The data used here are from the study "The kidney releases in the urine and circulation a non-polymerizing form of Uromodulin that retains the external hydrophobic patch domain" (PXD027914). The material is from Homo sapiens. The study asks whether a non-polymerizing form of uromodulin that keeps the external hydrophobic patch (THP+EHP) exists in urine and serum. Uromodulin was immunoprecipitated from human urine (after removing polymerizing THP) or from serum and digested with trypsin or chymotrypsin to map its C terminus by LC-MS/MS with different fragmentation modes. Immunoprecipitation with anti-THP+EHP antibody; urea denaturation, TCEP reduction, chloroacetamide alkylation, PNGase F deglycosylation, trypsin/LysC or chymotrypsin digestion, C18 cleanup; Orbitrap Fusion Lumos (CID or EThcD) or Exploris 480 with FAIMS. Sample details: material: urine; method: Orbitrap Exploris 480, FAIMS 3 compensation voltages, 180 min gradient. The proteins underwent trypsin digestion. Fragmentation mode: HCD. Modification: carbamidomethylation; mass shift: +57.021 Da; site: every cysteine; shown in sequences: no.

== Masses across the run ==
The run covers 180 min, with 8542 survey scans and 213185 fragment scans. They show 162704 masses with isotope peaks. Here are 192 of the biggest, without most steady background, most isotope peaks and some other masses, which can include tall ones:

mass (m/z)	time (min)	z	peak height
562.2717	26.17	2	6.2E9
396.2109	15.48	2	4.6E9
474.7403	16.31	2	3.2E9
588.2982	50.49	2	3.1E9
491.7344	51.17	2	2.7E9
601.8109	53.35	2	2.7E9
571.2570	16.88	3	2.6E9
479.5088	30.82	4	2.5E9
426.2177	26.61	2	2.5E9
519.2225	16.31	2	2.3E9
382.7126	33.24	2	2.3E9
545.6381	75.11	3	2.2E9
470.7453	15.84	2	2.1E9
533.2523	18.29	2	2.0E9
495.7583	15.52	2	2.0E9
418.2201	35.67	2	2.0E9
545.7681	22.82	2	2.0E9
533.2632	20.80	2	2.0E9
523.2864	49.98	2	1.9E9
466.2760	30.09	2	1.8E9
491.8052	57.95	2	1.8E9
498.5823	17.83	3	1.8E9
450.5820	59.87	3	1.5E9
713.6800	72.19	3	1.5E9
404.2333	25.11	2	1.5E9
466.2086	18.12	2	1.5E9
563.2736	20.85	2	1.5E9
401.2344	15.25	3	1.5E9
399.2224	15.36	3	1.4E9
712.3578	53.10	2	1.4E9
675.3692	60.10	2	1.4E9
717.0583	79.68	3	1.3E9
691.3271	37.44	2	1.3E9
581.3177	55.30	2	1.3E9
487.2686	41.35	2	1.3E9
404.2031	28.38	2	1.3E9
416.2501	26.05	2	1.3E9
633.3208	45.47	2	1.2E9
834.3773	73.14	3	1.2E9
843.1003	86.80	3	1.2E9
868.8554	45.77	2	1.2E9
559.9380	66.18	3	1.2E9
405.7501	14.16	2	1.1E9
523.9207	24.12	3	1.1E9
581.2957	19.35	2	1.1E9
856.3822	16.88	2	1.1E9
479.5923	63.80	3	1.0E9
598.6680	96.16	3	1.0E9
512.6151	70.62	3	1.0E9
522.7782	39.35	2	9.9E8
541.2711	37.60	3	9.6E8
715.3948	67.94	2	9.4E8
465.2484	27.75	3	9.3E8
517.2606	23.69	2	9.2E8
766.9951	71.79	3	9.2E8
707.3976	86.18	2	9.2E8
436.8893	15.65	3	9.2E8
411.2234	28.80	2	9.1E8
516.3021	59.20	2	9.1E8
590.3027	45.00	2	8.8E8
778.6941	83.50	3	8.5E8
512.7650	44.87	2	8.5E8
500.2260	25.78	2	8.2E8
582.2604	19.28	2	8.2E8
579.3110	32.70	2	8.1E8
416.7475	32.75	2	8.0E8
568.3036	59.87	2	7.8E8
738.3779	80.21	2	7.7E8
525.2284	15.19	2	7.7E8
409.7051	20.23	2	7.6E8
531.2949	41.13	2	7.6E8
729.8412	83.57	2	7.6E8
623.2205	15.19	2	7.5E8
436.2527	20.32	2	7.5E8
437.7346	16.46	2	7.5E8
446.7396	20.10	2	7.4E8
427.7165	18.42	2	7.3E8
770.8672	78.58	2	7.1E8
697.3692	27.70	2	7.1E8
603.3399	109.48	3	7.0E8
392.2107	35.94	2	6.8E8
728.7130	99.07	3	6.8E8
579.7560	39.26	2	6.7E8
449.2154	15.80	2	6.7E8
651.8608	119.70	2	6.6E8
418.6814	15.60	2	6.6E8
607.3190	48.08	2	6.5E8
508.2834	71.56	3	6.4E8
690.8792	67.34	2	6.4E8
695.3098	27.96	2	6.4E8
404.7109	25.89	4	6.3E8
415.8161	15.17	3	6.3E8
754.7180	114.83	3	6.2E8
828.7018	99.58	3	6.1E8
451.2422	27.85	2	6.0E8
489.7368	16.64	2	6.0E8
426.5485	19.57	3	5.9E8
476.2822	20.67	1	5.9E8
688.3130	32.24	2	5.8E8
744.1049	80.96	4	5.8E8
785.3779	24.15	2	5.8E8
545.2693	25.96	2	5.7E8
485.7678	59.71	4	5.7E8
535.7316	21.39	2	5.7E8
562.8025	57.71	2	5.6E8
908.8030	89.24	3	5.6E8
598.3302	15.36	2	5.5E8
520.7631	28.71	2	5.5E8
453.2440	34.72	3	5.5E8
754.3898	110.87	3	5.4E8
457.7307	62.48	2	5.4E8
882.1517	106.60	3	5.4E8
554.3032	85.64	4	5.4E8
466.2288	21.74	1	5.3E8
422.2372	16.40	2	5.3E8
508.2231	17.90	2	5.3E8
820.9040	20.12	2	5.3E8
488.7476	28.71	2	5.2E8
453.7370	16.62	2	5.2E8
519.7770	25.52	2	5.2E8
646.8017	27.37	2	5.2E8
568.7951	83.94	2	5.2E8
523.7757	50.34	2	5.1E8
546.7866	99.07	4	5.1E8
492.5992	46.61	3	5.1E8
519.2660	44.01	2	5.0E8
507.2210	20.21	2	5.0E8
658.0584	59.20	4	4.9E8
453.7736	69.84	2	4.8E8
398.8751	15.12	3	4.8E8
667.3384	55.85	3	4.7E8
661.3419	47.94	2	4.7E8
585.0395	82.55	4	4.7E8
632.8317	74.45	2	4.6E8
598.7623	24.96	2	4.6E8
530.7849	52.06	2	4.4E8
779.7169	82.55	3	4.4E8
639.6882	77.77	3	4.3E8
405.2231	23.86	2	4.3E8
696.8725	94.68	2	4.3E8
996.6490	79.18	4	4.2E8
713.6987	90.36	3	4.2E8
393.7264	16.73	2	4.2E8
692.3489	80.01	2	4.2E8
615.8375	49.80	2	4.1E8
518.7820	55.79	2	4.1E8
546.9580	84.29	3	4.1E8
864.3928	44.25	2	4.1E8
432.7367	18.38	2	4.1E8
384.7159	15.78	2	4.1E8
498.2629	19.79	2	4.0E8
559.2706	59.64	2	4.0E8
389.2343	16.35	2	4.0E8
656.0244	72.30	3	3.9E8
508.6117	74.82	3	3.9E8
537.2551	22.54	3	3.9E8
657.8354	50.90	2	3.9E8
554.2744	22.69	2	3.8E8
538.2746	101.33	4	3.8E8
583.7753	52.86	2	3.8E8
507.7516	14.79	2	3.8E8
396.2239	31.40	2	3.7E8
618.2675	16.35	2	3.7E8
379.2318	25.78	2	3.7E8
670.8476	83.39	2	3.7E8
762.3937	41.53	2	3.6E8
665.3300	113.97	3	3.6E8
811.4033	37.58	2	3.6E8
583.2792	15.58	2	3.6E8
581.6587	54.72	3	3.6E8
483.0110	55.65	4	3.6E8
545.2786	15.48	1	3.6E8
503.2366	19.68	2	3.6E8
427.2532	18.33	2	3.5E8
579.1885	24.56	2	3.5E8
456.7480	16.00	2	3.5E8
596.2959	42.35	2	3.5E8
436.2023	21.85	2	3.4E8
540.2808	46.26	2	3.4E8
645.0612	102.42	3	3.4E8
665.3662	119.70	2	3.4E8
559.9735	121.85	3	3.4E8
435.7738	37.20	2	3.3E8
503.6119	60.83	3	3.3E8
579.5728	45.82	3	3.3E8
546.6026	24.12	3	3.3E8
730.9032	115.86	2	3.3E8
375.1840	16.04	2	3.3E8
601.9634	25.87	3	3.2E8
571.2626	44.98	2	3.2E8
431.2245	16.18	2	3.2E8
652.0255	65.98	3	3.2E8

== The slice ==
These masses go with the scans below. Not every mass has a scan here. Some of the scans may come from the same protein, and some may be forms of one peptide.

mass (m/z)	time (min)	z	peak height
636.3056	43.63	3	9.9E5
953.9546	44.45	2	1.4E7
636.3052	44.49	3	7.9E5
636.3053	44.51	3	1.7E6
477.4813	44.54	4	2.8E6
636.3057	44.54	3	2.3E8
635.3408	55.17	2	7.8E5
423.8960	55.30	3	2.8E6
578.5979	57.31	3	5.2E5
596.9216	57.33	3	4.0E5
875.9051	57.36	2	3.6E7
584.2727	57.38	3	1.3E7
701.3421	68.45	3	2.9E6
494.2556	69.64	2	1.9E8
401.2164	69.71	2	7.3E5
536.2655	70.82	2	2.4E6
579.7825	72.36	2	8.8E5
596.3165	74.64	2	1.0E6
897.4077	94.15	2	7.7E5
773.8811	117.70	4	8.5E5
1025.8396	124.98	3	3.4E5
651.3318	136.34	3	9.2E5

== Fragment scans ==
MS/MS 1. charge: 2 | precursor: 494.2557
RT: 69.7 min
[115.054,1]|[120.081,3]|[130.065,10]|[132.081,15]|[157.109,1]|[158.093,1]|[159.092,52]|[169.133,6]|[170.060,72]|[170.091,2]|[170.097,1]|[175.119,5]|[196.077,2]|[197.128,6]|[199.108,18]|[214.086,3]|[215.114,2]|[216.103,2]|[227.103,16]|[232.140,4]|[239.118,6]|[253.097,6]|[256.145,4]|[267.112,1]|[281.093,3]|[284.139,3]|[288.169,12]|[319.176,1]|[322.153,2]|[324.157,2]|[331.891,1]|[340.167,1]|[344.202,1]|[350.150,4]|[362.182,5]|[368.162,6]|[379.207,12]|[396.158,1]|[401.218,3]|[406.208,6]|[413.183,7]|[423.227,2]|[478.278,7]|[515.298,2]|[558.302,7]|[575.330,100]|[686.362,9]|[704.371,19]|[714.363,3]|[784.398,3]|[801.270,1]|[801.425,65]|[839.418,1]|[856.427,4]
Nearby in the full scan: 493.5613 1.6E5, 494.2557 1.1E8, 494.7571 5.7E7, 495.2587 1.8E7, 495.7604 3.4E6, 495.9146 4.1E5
What each peak is: y1 +R 175.119; y2 +G 232.140; y3 +F 379.207; y4 +V 478.278; y5 +P 575.330; y5++ 288.169; y6 +E 704.371; y7 +P 801.425; y7++ 401.218; b2 +WP 284.139; b3 +E 413.183; y1-H2O 157.109; y1-NH3 158.093; y2-NH3 215.114; y3-NH3 362.182; y5-NH3 558.302; y6-H2O 686.362; y7-NH3 784.398; a2 256.145; internal PV-CO 169.133; internal PV 197.128; internal PE-CO 199.108; internal PE 227.103; internal PEP 324.157; internal PEPV 423.227; imm(F) 120.081; imm(W) 159.092
Plausible peptides:
* WPEPVFGR (firm)

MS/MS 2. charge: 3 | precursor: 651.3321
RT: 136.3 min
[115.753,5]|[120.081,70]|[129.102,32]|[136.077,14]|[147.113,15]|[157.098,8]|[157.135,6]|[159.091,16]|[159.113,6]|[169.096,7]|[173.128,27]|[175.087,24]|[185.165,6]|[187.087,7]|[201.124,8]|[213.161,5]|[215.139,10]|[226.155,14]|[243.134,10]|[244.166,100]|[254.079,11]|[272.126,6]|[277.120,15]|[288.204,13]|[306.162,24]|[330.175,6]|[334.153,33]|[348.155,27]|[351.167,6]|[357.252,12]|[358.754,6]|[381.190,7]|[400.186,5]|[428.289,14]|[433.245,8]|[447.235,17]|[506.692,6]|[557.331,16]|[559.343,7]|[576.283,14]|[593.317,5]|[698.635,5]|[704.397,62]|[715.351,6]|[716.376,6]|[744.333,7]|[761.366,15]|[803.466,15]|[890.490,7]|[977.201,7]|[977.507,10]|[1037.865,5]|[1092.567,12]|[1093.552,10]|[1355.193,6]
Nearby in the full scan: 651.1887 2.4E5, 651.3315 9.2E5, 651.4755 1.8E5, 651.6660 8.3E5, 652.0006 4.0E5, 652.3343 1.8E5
What each peak is: y1 +K 147.113; y2 +P 244.166; y3 +L 357.252; y4 +A 428.289; y5 +E 557.331; y6 +F 704.397; y7 +V 803.466; y8 +S 890.490; y10 +DS 1092.567; b2 +FW 334.153; b3 +L 447.235; b4 +E 576.283; b6 +QG 761.366; y1-H2O 129.102; y2-H2O 226.155; b6-NH3 744.333; a2 306.162; internal GV 157.098; internal LE-CO 215.139; internal LE 243.134; internal GVD 272.126; internal FE 277.120; internal FEA 348.155; internal QGVD 400.186; imm(F) 120.081; imm(W) 159.091
Plausible peptides:
* FWLEQGVDSSVFEALPK (firm)

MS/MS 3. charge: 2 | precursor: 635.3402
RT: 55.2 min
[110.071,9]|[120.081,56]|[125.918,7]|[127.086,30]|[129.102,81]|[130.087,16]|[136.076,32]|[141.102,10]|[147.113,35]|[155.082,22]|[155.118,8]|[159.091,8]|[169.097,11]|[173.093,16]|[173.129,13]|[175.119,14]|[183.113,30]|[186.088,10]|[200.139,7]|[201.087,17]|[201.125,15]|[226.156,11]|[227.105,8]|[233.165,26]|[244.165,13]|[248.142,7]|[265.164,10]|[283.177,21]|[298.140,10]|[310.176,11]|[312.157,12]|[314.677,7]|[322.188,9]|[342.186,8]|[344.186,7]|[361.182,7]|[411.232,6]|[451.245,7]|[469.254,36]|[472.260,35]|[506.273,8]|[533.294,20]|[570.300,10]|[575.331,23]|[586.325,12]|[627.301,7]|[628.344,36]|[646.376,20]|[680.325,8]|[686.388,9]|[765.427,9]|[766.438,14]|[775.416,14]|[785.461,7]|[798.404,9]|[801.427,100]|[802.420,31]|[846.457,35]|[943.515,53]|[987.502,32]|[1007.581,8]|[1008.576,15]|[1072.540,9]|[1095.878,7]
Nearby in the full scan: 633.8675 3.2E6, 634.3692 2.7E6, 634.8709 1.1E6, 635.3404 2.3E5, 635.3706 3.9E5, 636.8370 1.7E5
Against scan 1, this peptide measures about 282.17 Da heavier. The peaks in common include scan 1's y1, y5 and y7.
What each peak is: y1 +R 175.119; y5 575.331; y7 +PE 801.427; y8 +W 987.502; b2 +GP 155.082; b3 +K 283.177; b4 +W 469.254; b3-H2O 265.164; b4-H2O 451.245; a2 127.086; imm(F) 120.081; imm(W) 159.091
Plausible peptides:
* GPKWPEPVFGR (firm)

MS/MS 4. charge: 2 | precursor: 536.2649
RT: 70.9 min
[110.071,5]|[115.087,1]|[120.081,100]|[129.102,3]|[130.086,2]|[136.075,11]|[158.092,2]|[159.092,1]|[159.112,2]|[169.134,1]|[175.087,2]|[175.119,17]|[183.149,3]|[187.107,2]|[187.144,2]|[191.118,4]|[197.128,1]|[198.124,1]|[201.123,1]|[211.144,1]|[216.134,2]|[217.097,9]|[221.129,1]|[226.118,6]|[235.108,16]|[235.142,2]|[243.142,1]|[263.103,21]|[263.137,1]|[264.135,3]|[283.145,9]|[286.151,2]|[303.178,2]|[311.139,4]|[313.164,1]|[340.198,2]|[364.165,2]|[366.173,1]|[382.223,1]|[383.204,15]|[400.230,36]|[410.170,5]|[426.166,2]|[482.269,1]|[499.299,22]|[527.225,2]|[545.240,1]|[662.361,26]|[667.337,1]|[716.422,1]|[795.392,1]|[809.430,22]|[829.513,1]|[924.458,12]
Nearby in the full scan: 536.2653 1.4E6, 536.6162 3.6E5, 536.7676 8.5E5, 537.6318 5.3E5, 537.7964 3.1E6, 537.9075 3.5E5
What each peak is: y1 +R 175.119; y2 +Q 303.178; y3 +P 400.230; y4 +V 499.299; y5 +Y 662.361; y6 +F 809.430; y7 +D 924.458; b2 +FD 263.103; b3 +F 410.170; y1-NH3 158.092; y2-NH3 286.151; y3-H2O 382.223; y3-NH3 383.204; y4-NH3 482.269; a2 235.108; internal VP-CO 169.134; internal VP 197.128; internal PQ-CO 198.124; internal PQ 226.118; internal YV-CO 235.142; internal YV 263.137; internal FY-CO 283.145; internal FY 311.139; internal DFY 426.166; imm(F) 120.081; imm(Y) 136.075
Plausible peptides:
* FDFYVPQR (firm)

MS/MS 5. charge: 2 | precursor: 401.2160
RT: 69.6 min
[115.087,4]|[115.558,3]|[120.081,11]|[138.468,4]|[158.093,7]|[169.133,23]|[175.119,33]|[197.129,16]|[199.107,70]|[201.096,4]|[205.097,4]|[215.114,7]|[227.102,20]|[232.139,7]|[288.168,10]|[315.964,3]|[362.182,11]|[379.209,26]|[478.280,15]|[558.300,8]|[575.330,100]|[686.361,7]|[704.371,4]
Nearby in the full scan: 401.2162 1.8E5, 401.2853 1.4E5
Compared with scan 1, this peptide measures about 186.08 Da lighter. Recurring here: that scan's y1, y2, y3, y4, y5, y5++ and y6. Moved by the same mass: scan 1's b3 to 227.102 (b2 here).
What each peak is: y1 +R 175.119; y2 +G 232.139; y3 +F 379.209; y4 +V 478.280; y5 +P 575.330; y5++ 288.168; y6 +E 704.371; b2 +PE 227.102; y1-NH3 158.093; y2-NH3 215.114; y3-NH3 362.182; y5-NH3 558.300; y6-H2O 686.361; a2 199.107; internal PV-CO 169.133; internal PV 197.129; internal FG 205.097; imm(F) 120.081
Plausible peptides:
* PEPVFGR (firm)

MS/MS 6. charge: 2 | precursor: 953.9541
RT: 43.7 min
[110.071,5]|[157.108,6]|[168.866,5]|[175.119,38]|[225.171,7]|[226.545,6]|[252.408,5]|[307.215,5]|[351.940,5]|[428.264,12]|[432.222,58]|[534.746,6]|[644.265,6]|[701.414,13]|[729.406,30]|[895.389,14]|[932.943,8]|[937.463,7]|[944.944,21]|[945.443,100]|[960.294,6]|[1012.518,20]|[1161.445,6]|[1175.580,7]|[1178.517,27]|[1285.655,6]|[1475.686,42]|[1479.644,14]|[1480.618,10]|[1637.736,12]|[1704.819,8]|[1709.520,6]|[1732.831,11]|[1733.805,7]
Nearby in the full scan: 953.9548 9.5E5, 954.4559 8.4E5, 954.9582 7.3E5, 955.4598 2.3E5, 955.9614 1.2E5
What each peak is: y1 +R 175.119; y3 +QE 432.222; y7 895.389; y10 +PGE 1178.517; y13 +PGF 1479.644; y15 +AS 1637.736; b4 428.264; b7 +PGF 729.406; b10 +PGE 1012.518; b11 +Y 1175.580; b14 +AND 1475.686; y1-H2O 157.108; y5-NH3 644.265; y16-NH3 1733.805; prec-H2O++ 944.944; prec-NH3++ 945.443
Plausible peptides:
* RLASPGFPGEYANDQER (good)

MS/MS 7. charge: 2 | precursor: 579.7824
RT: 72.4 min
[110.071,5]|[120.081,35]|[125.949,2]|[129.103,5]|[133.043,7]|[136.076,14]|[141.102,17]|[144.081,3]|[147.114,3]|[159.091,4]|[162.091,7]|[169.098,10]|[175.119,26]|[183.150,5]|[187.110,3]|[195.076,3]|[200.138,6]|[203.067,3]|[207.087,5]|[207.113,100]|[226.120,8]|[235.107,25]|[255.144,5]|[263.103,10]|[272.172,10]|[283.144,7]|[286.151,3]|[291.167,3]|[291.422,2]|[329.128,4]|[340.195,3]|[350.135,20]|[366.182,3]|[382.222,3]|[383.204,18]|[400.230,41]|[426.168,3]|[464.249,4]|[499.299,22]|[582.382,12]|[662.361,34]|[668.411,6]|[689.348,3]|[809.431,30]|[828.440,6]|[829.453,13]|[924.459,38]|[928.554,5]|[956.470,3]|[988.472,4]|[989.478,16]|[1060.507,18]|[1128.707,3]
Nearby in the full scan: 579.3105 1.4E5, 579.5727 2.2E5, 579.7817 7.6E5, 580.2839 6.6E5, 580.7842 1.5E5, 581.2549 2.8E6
Relative to scan 4, the neutral mass is about 87.04 Da heavier. The peaks in common include scan 4's y1, y3, y4, y5, y6 and y7. Moved by the same mass: that scan's b2 to 350.135 (b3 here).
What each peak is: y1 +R 175.119; y3 +PQ 400.230; y4 +V 499.299; y5 +Y 662.361; y6 +F 809.431; y7 +D 924.459; b2 +SF 235.107; b3 +D 350.135; y2-NH3 286.151; y3-H2O 382.222; y3-NH3 383.204; a2 207.113; internal PQ 226.120; internal FD 263.103; internal DFY 426.168; imm(F) 120.081; imm(Y) 136.076
Plausible peptides:
* SFDFYVPQR (firm)

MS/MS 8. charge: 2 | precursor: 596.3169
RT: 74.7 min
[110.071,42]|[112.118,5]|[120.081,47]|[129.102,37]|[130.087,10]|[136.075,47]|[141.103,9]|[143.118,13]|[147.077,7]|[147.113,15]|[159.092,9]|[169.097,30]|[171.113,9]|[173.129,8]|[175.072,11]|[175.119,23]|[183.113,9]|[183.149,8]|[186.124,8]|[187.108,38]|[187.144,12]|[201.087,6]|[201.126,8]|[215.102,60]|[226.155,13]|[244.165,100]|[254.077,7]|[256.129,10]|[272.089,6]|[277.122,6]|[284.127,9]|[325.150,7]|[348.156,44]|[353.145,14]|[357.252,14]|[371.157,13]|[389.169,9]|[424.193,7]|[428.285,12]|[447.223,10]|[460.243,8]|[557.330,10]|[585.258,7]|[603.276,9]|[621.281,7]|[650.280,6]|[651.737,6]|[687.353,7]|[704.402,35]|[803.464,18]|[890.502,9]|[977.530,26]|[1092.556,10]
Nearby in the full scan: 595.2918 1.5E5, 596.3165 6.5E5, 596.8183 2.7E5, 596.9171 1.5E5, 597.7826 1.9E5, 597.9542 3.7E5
Relative to scan 2, the neutral mass is about 760.36 Da lighter. Recurring here: that scan's y2, y3, y4, y5, y6, y7, y8 and y10.
What each peak is: y1 +K 147.113; y2 +P 244.165; y3 +L 357.252; y4 +A 428.285; y5 +E 557.330; y6 +F 704.402; y7 +V 803.464; y8 +S 890.502; y9 +S 977.530; y10 +D 1092.556; b2 +VD 215.102; b4 +SS 389.169; y1-H2O 129.102; y1-NH3 130.087; y2-H2O 226.155; b3-H2O 284.127; b4-H2O 371.157; a2 187.108; internal SS-CO 147.077; internal SS 175.072; internal EA 201.087; internal FEA 348.156; internal VFEA 447.223; imm(F) 120.081
Plausible peptides:
* VDSSVFEALPK (firm)

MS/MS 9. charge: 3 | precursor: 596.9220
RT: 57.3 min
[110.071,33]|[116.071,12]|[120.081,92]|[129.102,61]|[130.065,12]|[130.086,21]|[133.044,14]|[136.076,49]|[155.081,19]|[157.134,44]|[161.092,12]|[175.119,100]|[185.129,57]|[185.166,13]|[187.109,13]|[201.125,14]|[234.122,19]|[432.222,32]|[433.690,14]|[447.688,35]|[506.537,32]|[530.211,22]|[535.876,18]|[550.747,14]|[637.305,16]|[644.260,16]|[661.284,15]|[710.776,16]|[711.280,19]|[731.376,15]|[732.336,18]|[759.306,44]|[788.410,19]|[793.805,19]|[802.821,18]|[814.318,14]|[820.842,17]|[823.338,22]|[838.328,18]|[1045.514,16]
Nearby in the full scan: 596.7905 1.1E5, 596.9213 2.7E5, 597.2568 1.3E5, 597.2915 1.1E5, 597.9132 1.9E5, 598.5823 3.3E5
What each peak is: y1 +R 175.119; y3 +QE 432.222; y5 +ND 661.284; y6 +A 732.336; y12++ 710.776; y13++ +P 759.306; y13+++ 506.537; y14++ +S 802.821; y15++ +A 838.328; b2 +LA 185.129; y4-NH3 530.211; y5-NH3 644.260; y14-H2O++ 793.805; a2 157.134; internal PG 155.081; imm(F) 120.081; imm(Y) 136.076; y12++ M+1 711.280
Plausible peptides:
* LASPGFPGEYANDQER and a calcium ion in place of two protons (+37.947 Da), position not fixed by the fragments (good)

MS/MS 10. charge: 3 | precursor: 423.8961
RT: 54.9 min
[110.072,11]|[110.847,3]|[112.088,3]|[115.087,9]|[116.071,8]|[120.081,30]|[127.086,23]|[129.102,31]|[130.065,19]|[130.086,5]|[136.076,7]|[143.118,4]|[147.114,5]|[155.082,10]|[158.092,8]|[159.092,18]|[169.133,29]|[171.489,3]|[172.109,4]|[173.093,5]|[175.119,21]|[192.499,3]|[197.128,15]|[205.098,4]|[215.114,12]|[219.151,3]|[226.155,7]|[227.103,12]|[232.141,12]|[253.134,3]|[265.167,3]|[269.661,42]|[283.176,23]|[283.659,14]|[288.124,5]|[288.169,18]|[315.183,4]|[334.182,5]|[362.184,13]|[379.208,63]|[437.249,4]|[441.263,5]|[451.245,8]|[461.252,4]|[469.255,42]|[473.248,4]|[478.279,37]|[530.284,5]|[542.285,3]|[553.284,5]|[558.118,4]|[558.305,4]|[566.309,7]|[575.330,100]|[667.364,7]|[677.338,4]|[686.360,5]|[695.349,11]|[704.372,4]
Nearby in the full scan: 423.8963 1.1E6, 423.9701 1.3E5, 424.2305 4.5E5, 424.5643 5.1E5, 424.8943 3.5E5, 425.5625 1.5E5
The same neutral mass as scan 3, in a different charge state and at about the same time. Recurring here: scan 3's b2, b3, b4, y1 and y5.
What each peak is: y1 +R 175.119; y2 +G 232.141; y3 +F 379.208; y4 +V 478.279; y5 +P 575.330; y5++ 288.169; y6 +E 704.372; y9++ +KWP 558.305; b2 +GP 155.082; b3 +K 283.176; b4 +W 469.255; b5 +P 566.309; b5++ 283.659; b6 +E 695.349; y1-NH3 158.092; y2-NH3 215.114; y3-NH3 362.184; y4-NH3 461.252; y6-H2O 686.360; b3-H2O 265.167; b4-H2O 451.245; b6-H2O 677.338; a2 127.086; a4 441.263; internal PV-CO 169.133; internal PV 197.128; internal FG 205.098; internal PK 226.155; internal PE 227.103; internal KW 315.183; imm(R-NH3) 112.088; imm(F) 120.081; imm(W) 159.092
Plausible peptides:
* GPKWPEPVFGR (firm)

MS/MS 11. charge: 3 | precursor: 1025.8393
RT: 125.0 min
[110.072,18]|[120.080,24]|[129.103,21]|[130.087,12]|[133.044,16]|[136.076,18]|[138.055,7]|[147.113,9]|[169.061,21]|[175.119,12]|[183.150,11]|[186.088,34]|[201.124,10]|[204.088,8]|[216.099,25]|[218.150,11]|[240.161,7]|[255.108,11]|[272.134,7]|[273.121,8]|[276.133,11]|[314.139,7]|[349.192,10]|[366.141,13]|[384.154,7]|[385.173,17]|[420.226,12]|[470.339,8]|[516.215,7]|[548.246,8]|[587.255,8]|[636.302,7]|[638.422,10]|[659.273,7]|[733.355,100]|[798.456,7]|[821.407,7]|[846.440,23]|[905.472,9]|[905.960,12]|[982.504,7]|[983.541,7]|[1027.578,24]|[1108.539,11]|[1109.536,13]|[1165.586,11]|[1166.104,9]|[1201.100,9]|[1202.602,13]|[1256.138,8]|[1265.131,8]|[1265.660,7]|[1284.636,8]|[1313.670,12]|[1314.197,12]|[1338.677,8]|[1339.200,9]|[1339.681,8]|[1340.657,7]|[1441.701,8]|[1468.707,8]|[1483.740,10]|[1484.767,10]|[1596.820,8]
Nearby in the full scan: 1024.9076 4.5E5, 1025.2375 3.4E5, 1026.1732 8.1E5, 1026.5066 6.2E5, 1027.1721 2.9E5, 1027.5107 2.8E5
What each peak is: y1 +K 147.113; y2 +A 218.150; y3 +M 349.192; y4 +A 420.226; y6 +SE 636.302; y7 +P 733.355; y8 +I 846.440; y11 +NEI 1202.602; y12 +H 1339.681; y16++ 905.472; y19++ +CFV 1108.539; b2 +GQ 186.088; b3 +S 273.121; b5 +QF 548.246; y1-H2O 129.103; y1-NH3 130.087; y2-NH3 201.124; y22-NH3++ 1256.138; b2-NH3 169.061; b3-H2O 255.108; b4-NH3 384.154; b6-NH3 659.273; internal QS 216.099; internal QF 276.133; internal PSEA 385.173; internal PSEAM 516.215; imm(H) 110.072; imm(F) 120.080; imm(C(cam)) 133.044
Plausible peptides:
* GQSQFQALCFVTQLQHNEIIPSEAMAK (firm)

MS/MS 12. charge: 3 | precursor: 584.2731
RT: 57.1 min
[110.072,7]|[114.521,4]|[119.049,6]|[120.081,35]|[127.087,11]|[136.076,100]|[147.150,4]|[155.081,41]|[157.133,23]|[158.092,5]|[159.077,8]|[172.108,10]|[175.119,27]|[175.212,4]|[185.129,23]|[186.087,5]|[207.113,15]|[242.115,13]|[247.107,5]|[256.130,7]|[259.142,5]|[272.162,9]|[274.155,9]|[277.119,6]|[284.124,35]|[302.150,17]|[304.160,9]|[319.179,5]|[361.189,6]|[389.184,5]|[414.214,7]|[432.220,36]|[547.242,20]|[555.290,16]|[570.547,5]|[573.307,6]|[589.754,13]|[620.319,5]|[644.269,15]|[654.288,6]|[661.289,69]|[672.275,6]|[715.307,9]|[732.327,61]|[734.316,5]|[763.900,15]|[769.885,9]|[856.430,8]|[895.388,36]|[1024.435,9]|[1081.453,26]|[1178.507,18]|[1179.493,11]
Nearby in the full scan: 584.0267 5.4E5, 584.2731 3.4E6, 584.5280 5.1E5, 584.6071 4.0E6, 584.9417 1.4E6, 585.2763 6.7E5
Compared with scan 9, the neutral mass is about 37.95 Da lighter. Shared peaks include scan 9's b2, y1, y3, y5 and y6.
What each peak is: y1 +R 175.119; y2 +E 304.160; y3 +Q 432.220; y4 +D 547.242; y5 +N 661.289; y6 +A 732.327; y7 +Y 895.388; y8 +E 1024.435; y9 +G 1081.453; y10 +P 1178.507; y10++ 589.754; b2 +LA 185.129; b3 +S 272.162; b6 +PGF 573.307; b9 +PGE 856.430; y1-NH3 158.092; y3-H2O 414.214; y5-NH3 644.269; y6-NH3 715.307; y11-H2O++ 654.288; b6-H2O 555.290; a2 157.133; internal PG-CO 127.087; internal PG 155.081; internal AS 159.077; internal AN 186.087; internal SPG 242.115; internal ASP 256.130; internal PGE 284.124; internal PGF 302.150; internal SPGF 389.184; imm(F) 120.081; imm(Y) 136.076
Plausible peptides:
* LASPGFPGEYANDQER (firm)

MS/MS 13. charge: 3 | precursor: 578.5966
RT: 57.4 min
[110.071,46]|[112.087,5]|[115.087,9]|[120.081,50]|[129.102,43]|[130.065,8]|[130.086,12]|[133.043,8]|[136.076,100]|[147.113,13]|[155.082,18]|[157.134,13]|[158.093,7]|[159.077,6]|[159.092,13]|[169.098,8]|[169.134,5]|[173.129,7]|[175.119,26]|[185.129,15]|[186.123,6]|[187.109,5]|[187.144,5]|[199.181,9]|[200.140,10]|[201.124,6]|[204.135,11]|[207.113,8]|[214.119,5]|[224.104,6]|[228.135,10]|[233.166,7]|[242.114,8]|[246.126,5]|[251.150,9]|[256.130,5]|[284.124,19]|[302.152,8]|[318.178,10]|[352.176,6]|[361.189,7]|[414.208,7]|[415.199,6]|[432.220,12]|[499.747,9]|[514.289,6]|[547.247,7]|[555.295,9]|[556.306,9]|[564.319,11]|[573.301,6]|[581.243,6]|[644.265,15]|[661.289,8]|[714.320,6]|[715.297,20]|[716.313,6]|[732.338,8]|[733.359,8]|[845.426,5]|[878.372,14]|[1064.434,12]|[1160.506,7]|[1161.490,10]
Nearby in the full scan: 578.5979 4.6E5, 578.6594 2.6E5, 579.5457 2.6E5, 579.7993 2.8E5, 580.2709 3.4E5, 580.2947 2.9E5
What each peak is: nothing assigned
Plausible peptides: not identified

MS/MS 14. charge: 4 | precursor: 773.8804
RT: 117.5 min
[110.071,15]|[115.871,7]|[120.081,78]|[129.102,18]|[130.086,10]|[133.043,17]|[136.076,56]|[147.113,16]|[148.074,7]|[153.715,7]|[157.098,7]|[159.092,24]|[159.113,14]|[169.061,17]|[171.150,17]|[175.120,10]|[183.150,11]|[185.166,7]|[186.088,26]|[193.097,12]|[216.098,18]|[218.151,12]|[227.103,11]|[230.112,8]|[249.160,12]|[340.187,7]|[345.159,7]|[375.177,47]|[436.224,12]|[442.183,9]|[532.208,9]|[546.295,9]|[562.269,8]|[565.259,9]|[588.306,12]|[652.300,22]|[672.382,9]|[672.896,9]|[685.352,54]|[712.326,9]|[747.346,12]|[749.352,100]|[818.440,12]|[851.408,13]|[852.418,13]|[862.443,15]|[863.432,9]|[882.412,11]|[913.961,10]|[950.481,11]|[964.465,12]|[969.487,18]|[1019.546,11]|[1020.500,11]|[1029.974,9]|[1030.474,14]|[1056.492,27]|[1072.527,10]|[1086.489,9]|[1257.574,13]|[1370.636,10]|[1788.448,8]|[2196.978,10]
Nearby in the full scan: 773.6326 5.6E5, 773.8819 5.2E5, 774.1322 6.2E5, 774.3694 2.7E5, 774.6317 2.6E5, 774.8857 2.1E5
What each peak is: y1 +K 147.113; y2 +A 218.151; y4 +AM[Oxidation] 436.224; y6 +SE 652.300; y7 +P 749.352; y7++ 375.177; y8 +I 862.443; y25+++ 969.487; b2 +GQ 186.088; b7 747.346; y1-H2O 129.102; y1-NH3 130.086; y7-CH4SO 685.352; b2-NH3 169.061; internal ALC 345.159; internal PSEAM[Oxidation] 532.208; imm(H) 110.071; imm(F) 120.081; imm(C(cam)) 133.043
Plausible peptides:
* GQSQFQALCFVTQLQHNEIIPSEAM[Oxidation]AK isolated at M+1 (fair)
* GQSQFQALCFVTQLQHN[Deamidated]EIIPSEAM[Oxidation]AK (speculative)

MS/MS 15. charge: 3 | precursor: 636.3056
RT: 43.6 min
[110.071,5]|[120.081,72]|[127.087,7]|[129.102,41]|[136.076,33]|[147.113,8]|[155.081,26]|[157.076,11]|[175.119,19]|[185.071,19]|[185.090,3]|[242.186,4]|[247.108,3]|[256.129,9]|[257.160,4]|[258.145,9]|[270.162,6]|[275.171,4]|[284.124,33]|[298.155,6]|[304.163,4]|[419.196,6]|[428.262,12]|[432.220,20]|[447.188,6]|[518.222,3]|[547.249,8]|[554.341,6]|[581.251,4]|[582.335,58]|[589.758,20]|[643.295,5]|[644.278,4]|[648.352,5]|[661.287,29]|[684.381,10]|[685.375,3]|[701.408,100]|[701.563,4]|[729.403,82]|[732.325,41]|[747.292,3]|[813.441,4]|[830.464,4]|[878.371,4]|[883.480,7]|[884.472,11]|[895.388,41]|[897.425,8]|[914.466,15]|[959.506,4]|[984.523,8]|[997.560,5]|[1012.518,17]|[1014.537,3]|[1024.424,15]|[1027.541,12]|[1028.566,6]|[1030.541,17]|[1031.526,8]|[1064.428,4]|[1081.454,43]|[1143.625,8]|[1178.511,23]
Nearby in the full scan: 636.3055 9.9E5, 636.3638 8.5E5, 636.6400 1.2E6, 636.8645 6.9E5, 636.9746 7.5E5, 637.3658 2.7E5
Same neutral mass as scan 6, at another charge and at about the same time. The peaks in common include that scan's b4, b7, b10, y1, y3, y7 and y10.
What each peak is: y1 +R 175.119; y2 +E 304.163; y3 +Q 432.220; y4 +D 547.249; y5 +N 661.287; y6 +A 732.325; y7 +Y 895.388; y8 +E 1024.424; y9 +G 1081.454; y10 +P 1178.511; y10++ 589.758; b4 428.262; b6 +PG 582.335; b7 +F 729.403; b9 +PG 883.480; b10 +E 1012.518; y7-NH3 878.371; y9-NH3 1064.428; y10-NH3++ 581.251; b2-NH3++ 127.087; a6 554.341; a7 701.408; a10 984.523; internal PG 155.081; internal SP 185.090; internal ASP 256.129; internal PGE 284.124; internal PGEY 447.188; internal PGEYA 518.222; imm(F) 120.081; imm(Y) 136.076
Plausible peptides:
* RLASPGFPGEYANDQER (firm)

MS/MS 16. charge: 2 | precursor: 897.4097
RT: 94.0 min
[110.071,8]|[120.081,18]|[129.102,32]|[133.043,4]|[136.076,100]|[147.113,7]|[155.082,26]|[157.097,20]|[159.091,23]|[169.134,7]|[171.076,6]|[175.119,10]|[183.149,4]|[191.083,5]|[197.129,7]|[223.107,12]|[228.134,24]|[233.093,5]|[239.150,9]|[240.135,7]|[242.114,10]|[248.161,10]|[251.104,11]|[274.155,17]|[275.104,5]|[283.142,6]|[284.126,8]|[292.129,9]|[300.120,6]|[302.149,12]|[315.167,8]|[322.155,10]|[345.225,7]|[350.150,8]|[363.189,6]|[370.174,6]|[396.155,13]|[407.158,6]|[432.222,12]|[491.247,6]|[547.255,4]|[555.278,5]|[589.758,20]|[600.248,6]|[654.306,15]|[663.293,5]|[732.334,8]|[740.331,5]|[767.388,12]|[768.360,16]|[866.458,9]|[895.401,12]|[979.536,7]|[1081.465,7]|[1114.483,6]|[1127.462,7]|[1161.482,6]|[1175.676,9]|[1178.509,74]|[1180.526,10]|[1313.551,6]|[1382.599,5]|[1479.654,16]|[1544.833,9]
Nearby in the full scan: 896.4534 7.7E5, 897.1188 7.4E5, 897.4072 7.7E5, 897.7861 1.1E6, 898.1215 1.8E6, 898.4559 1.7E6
Relative to scan 12, this peptide measures about 43.01 Da heavier. Shared peaks include scan 12's y1, y3, y4, y6, y7, y9, y10 and y10++. Shifted by that mass: that scan's b2 to 228.134, b3 to 315.167.
What each peak is: y1 +R 175.119; y3 +QE 432.222; y4 +D 547.255; y6 +AN 732.334; y7 +Y 895.401; y9 +GE 1081.465; y10 +P 1178.509; y10++ 589.758; y11++ +F 663.293; y12 +G 1382.599; y13 +P 1479.654; y13++ 740.331; b1 +[Carbamyl]-L 157.097; b2 +A 228.134; b3 +S 315.167; y10-NH3 1161.482; a1 129.102; internal PG 155.082; internal SPG 242.114; internal PGE 284.126; internal PGF 302.149; imm(F) 120.081; imm(Y) 136.076
Plausible peptides:
* [Carbamyl]-LASPGFPGEYANDQER (good)

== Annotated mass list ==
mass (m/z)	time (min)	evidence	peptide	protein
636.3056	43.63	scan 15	RLASPGFPGEYANDQER	MASP2
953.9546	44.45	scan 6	RLASPGFPGEYANDQER	MASP2
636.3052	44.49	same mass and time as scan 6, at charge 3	RLASPGFPGEYANDQER	MASP2
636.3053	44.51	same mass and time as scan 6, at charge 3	RLASPGFPGEYANDQER	MASP2
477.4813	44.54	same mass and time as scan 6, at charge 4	RLASPGFPGEYANDQER	MASP2
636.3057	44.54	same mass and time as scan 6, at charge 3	RLASPGFPGEYANDQER	MASP2
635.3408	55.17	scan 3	GPKWPEPVFGR	MASP2
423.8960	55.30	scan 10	GPKWPEPVFGR	MASP2
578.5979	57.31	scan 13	not assigned	-
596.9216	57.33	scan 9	LASPGFPGEYANDQER + a calcium ion in place of two protons (+37.947 Da) (site open)	MASP2
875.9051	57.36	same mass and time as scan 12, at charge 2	LASPGFPGEYANDQER	MASP2
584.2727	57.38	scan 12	LASPGFPGEYANDQER	MASP2
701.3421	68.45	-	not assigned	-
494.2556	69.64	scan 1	WPEPVFGR	MASP2
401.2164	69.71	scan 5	PEPVFGR	MASP2
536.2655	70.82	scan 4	FDFYVPQR	OAF
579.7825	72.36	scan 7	SFDFYVPQR	OAF
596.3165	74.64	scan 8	VDSSVFEALPK	OAF
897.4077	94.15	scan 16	[Carbamyl]-LASPGFPGEYANDQER	MASP2
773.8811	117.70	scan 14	GQSQFQALCFVTQLQHNEIIPSEAM[Oxidation]AK isolated at M+1 (uncertain)	OAF, if the peptide is right
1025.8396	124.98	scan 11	GQSQFQALCFVTQLQHNEIIPSEAMAK	OAF
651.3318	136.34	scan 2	FWLEQGVDSSVFEALPK	OAF

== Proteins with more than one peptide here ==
- Scans 1, 3, 5, 6, 9, 10, 12, 15 and 16: 5 peptides of Mannan-binding lectin serine protease 2 (MASP2, O00187). These scans cover residues 19-45 of its 686 residues.
- Scans 2, 4, 7, 8 and 11: 5 peptides of Out at first protein homolog (OAF, Q86UD1). These scans cover residues 93-119, 178-194 and 253-261 of its 273 residues. Scan 14 may belong here too.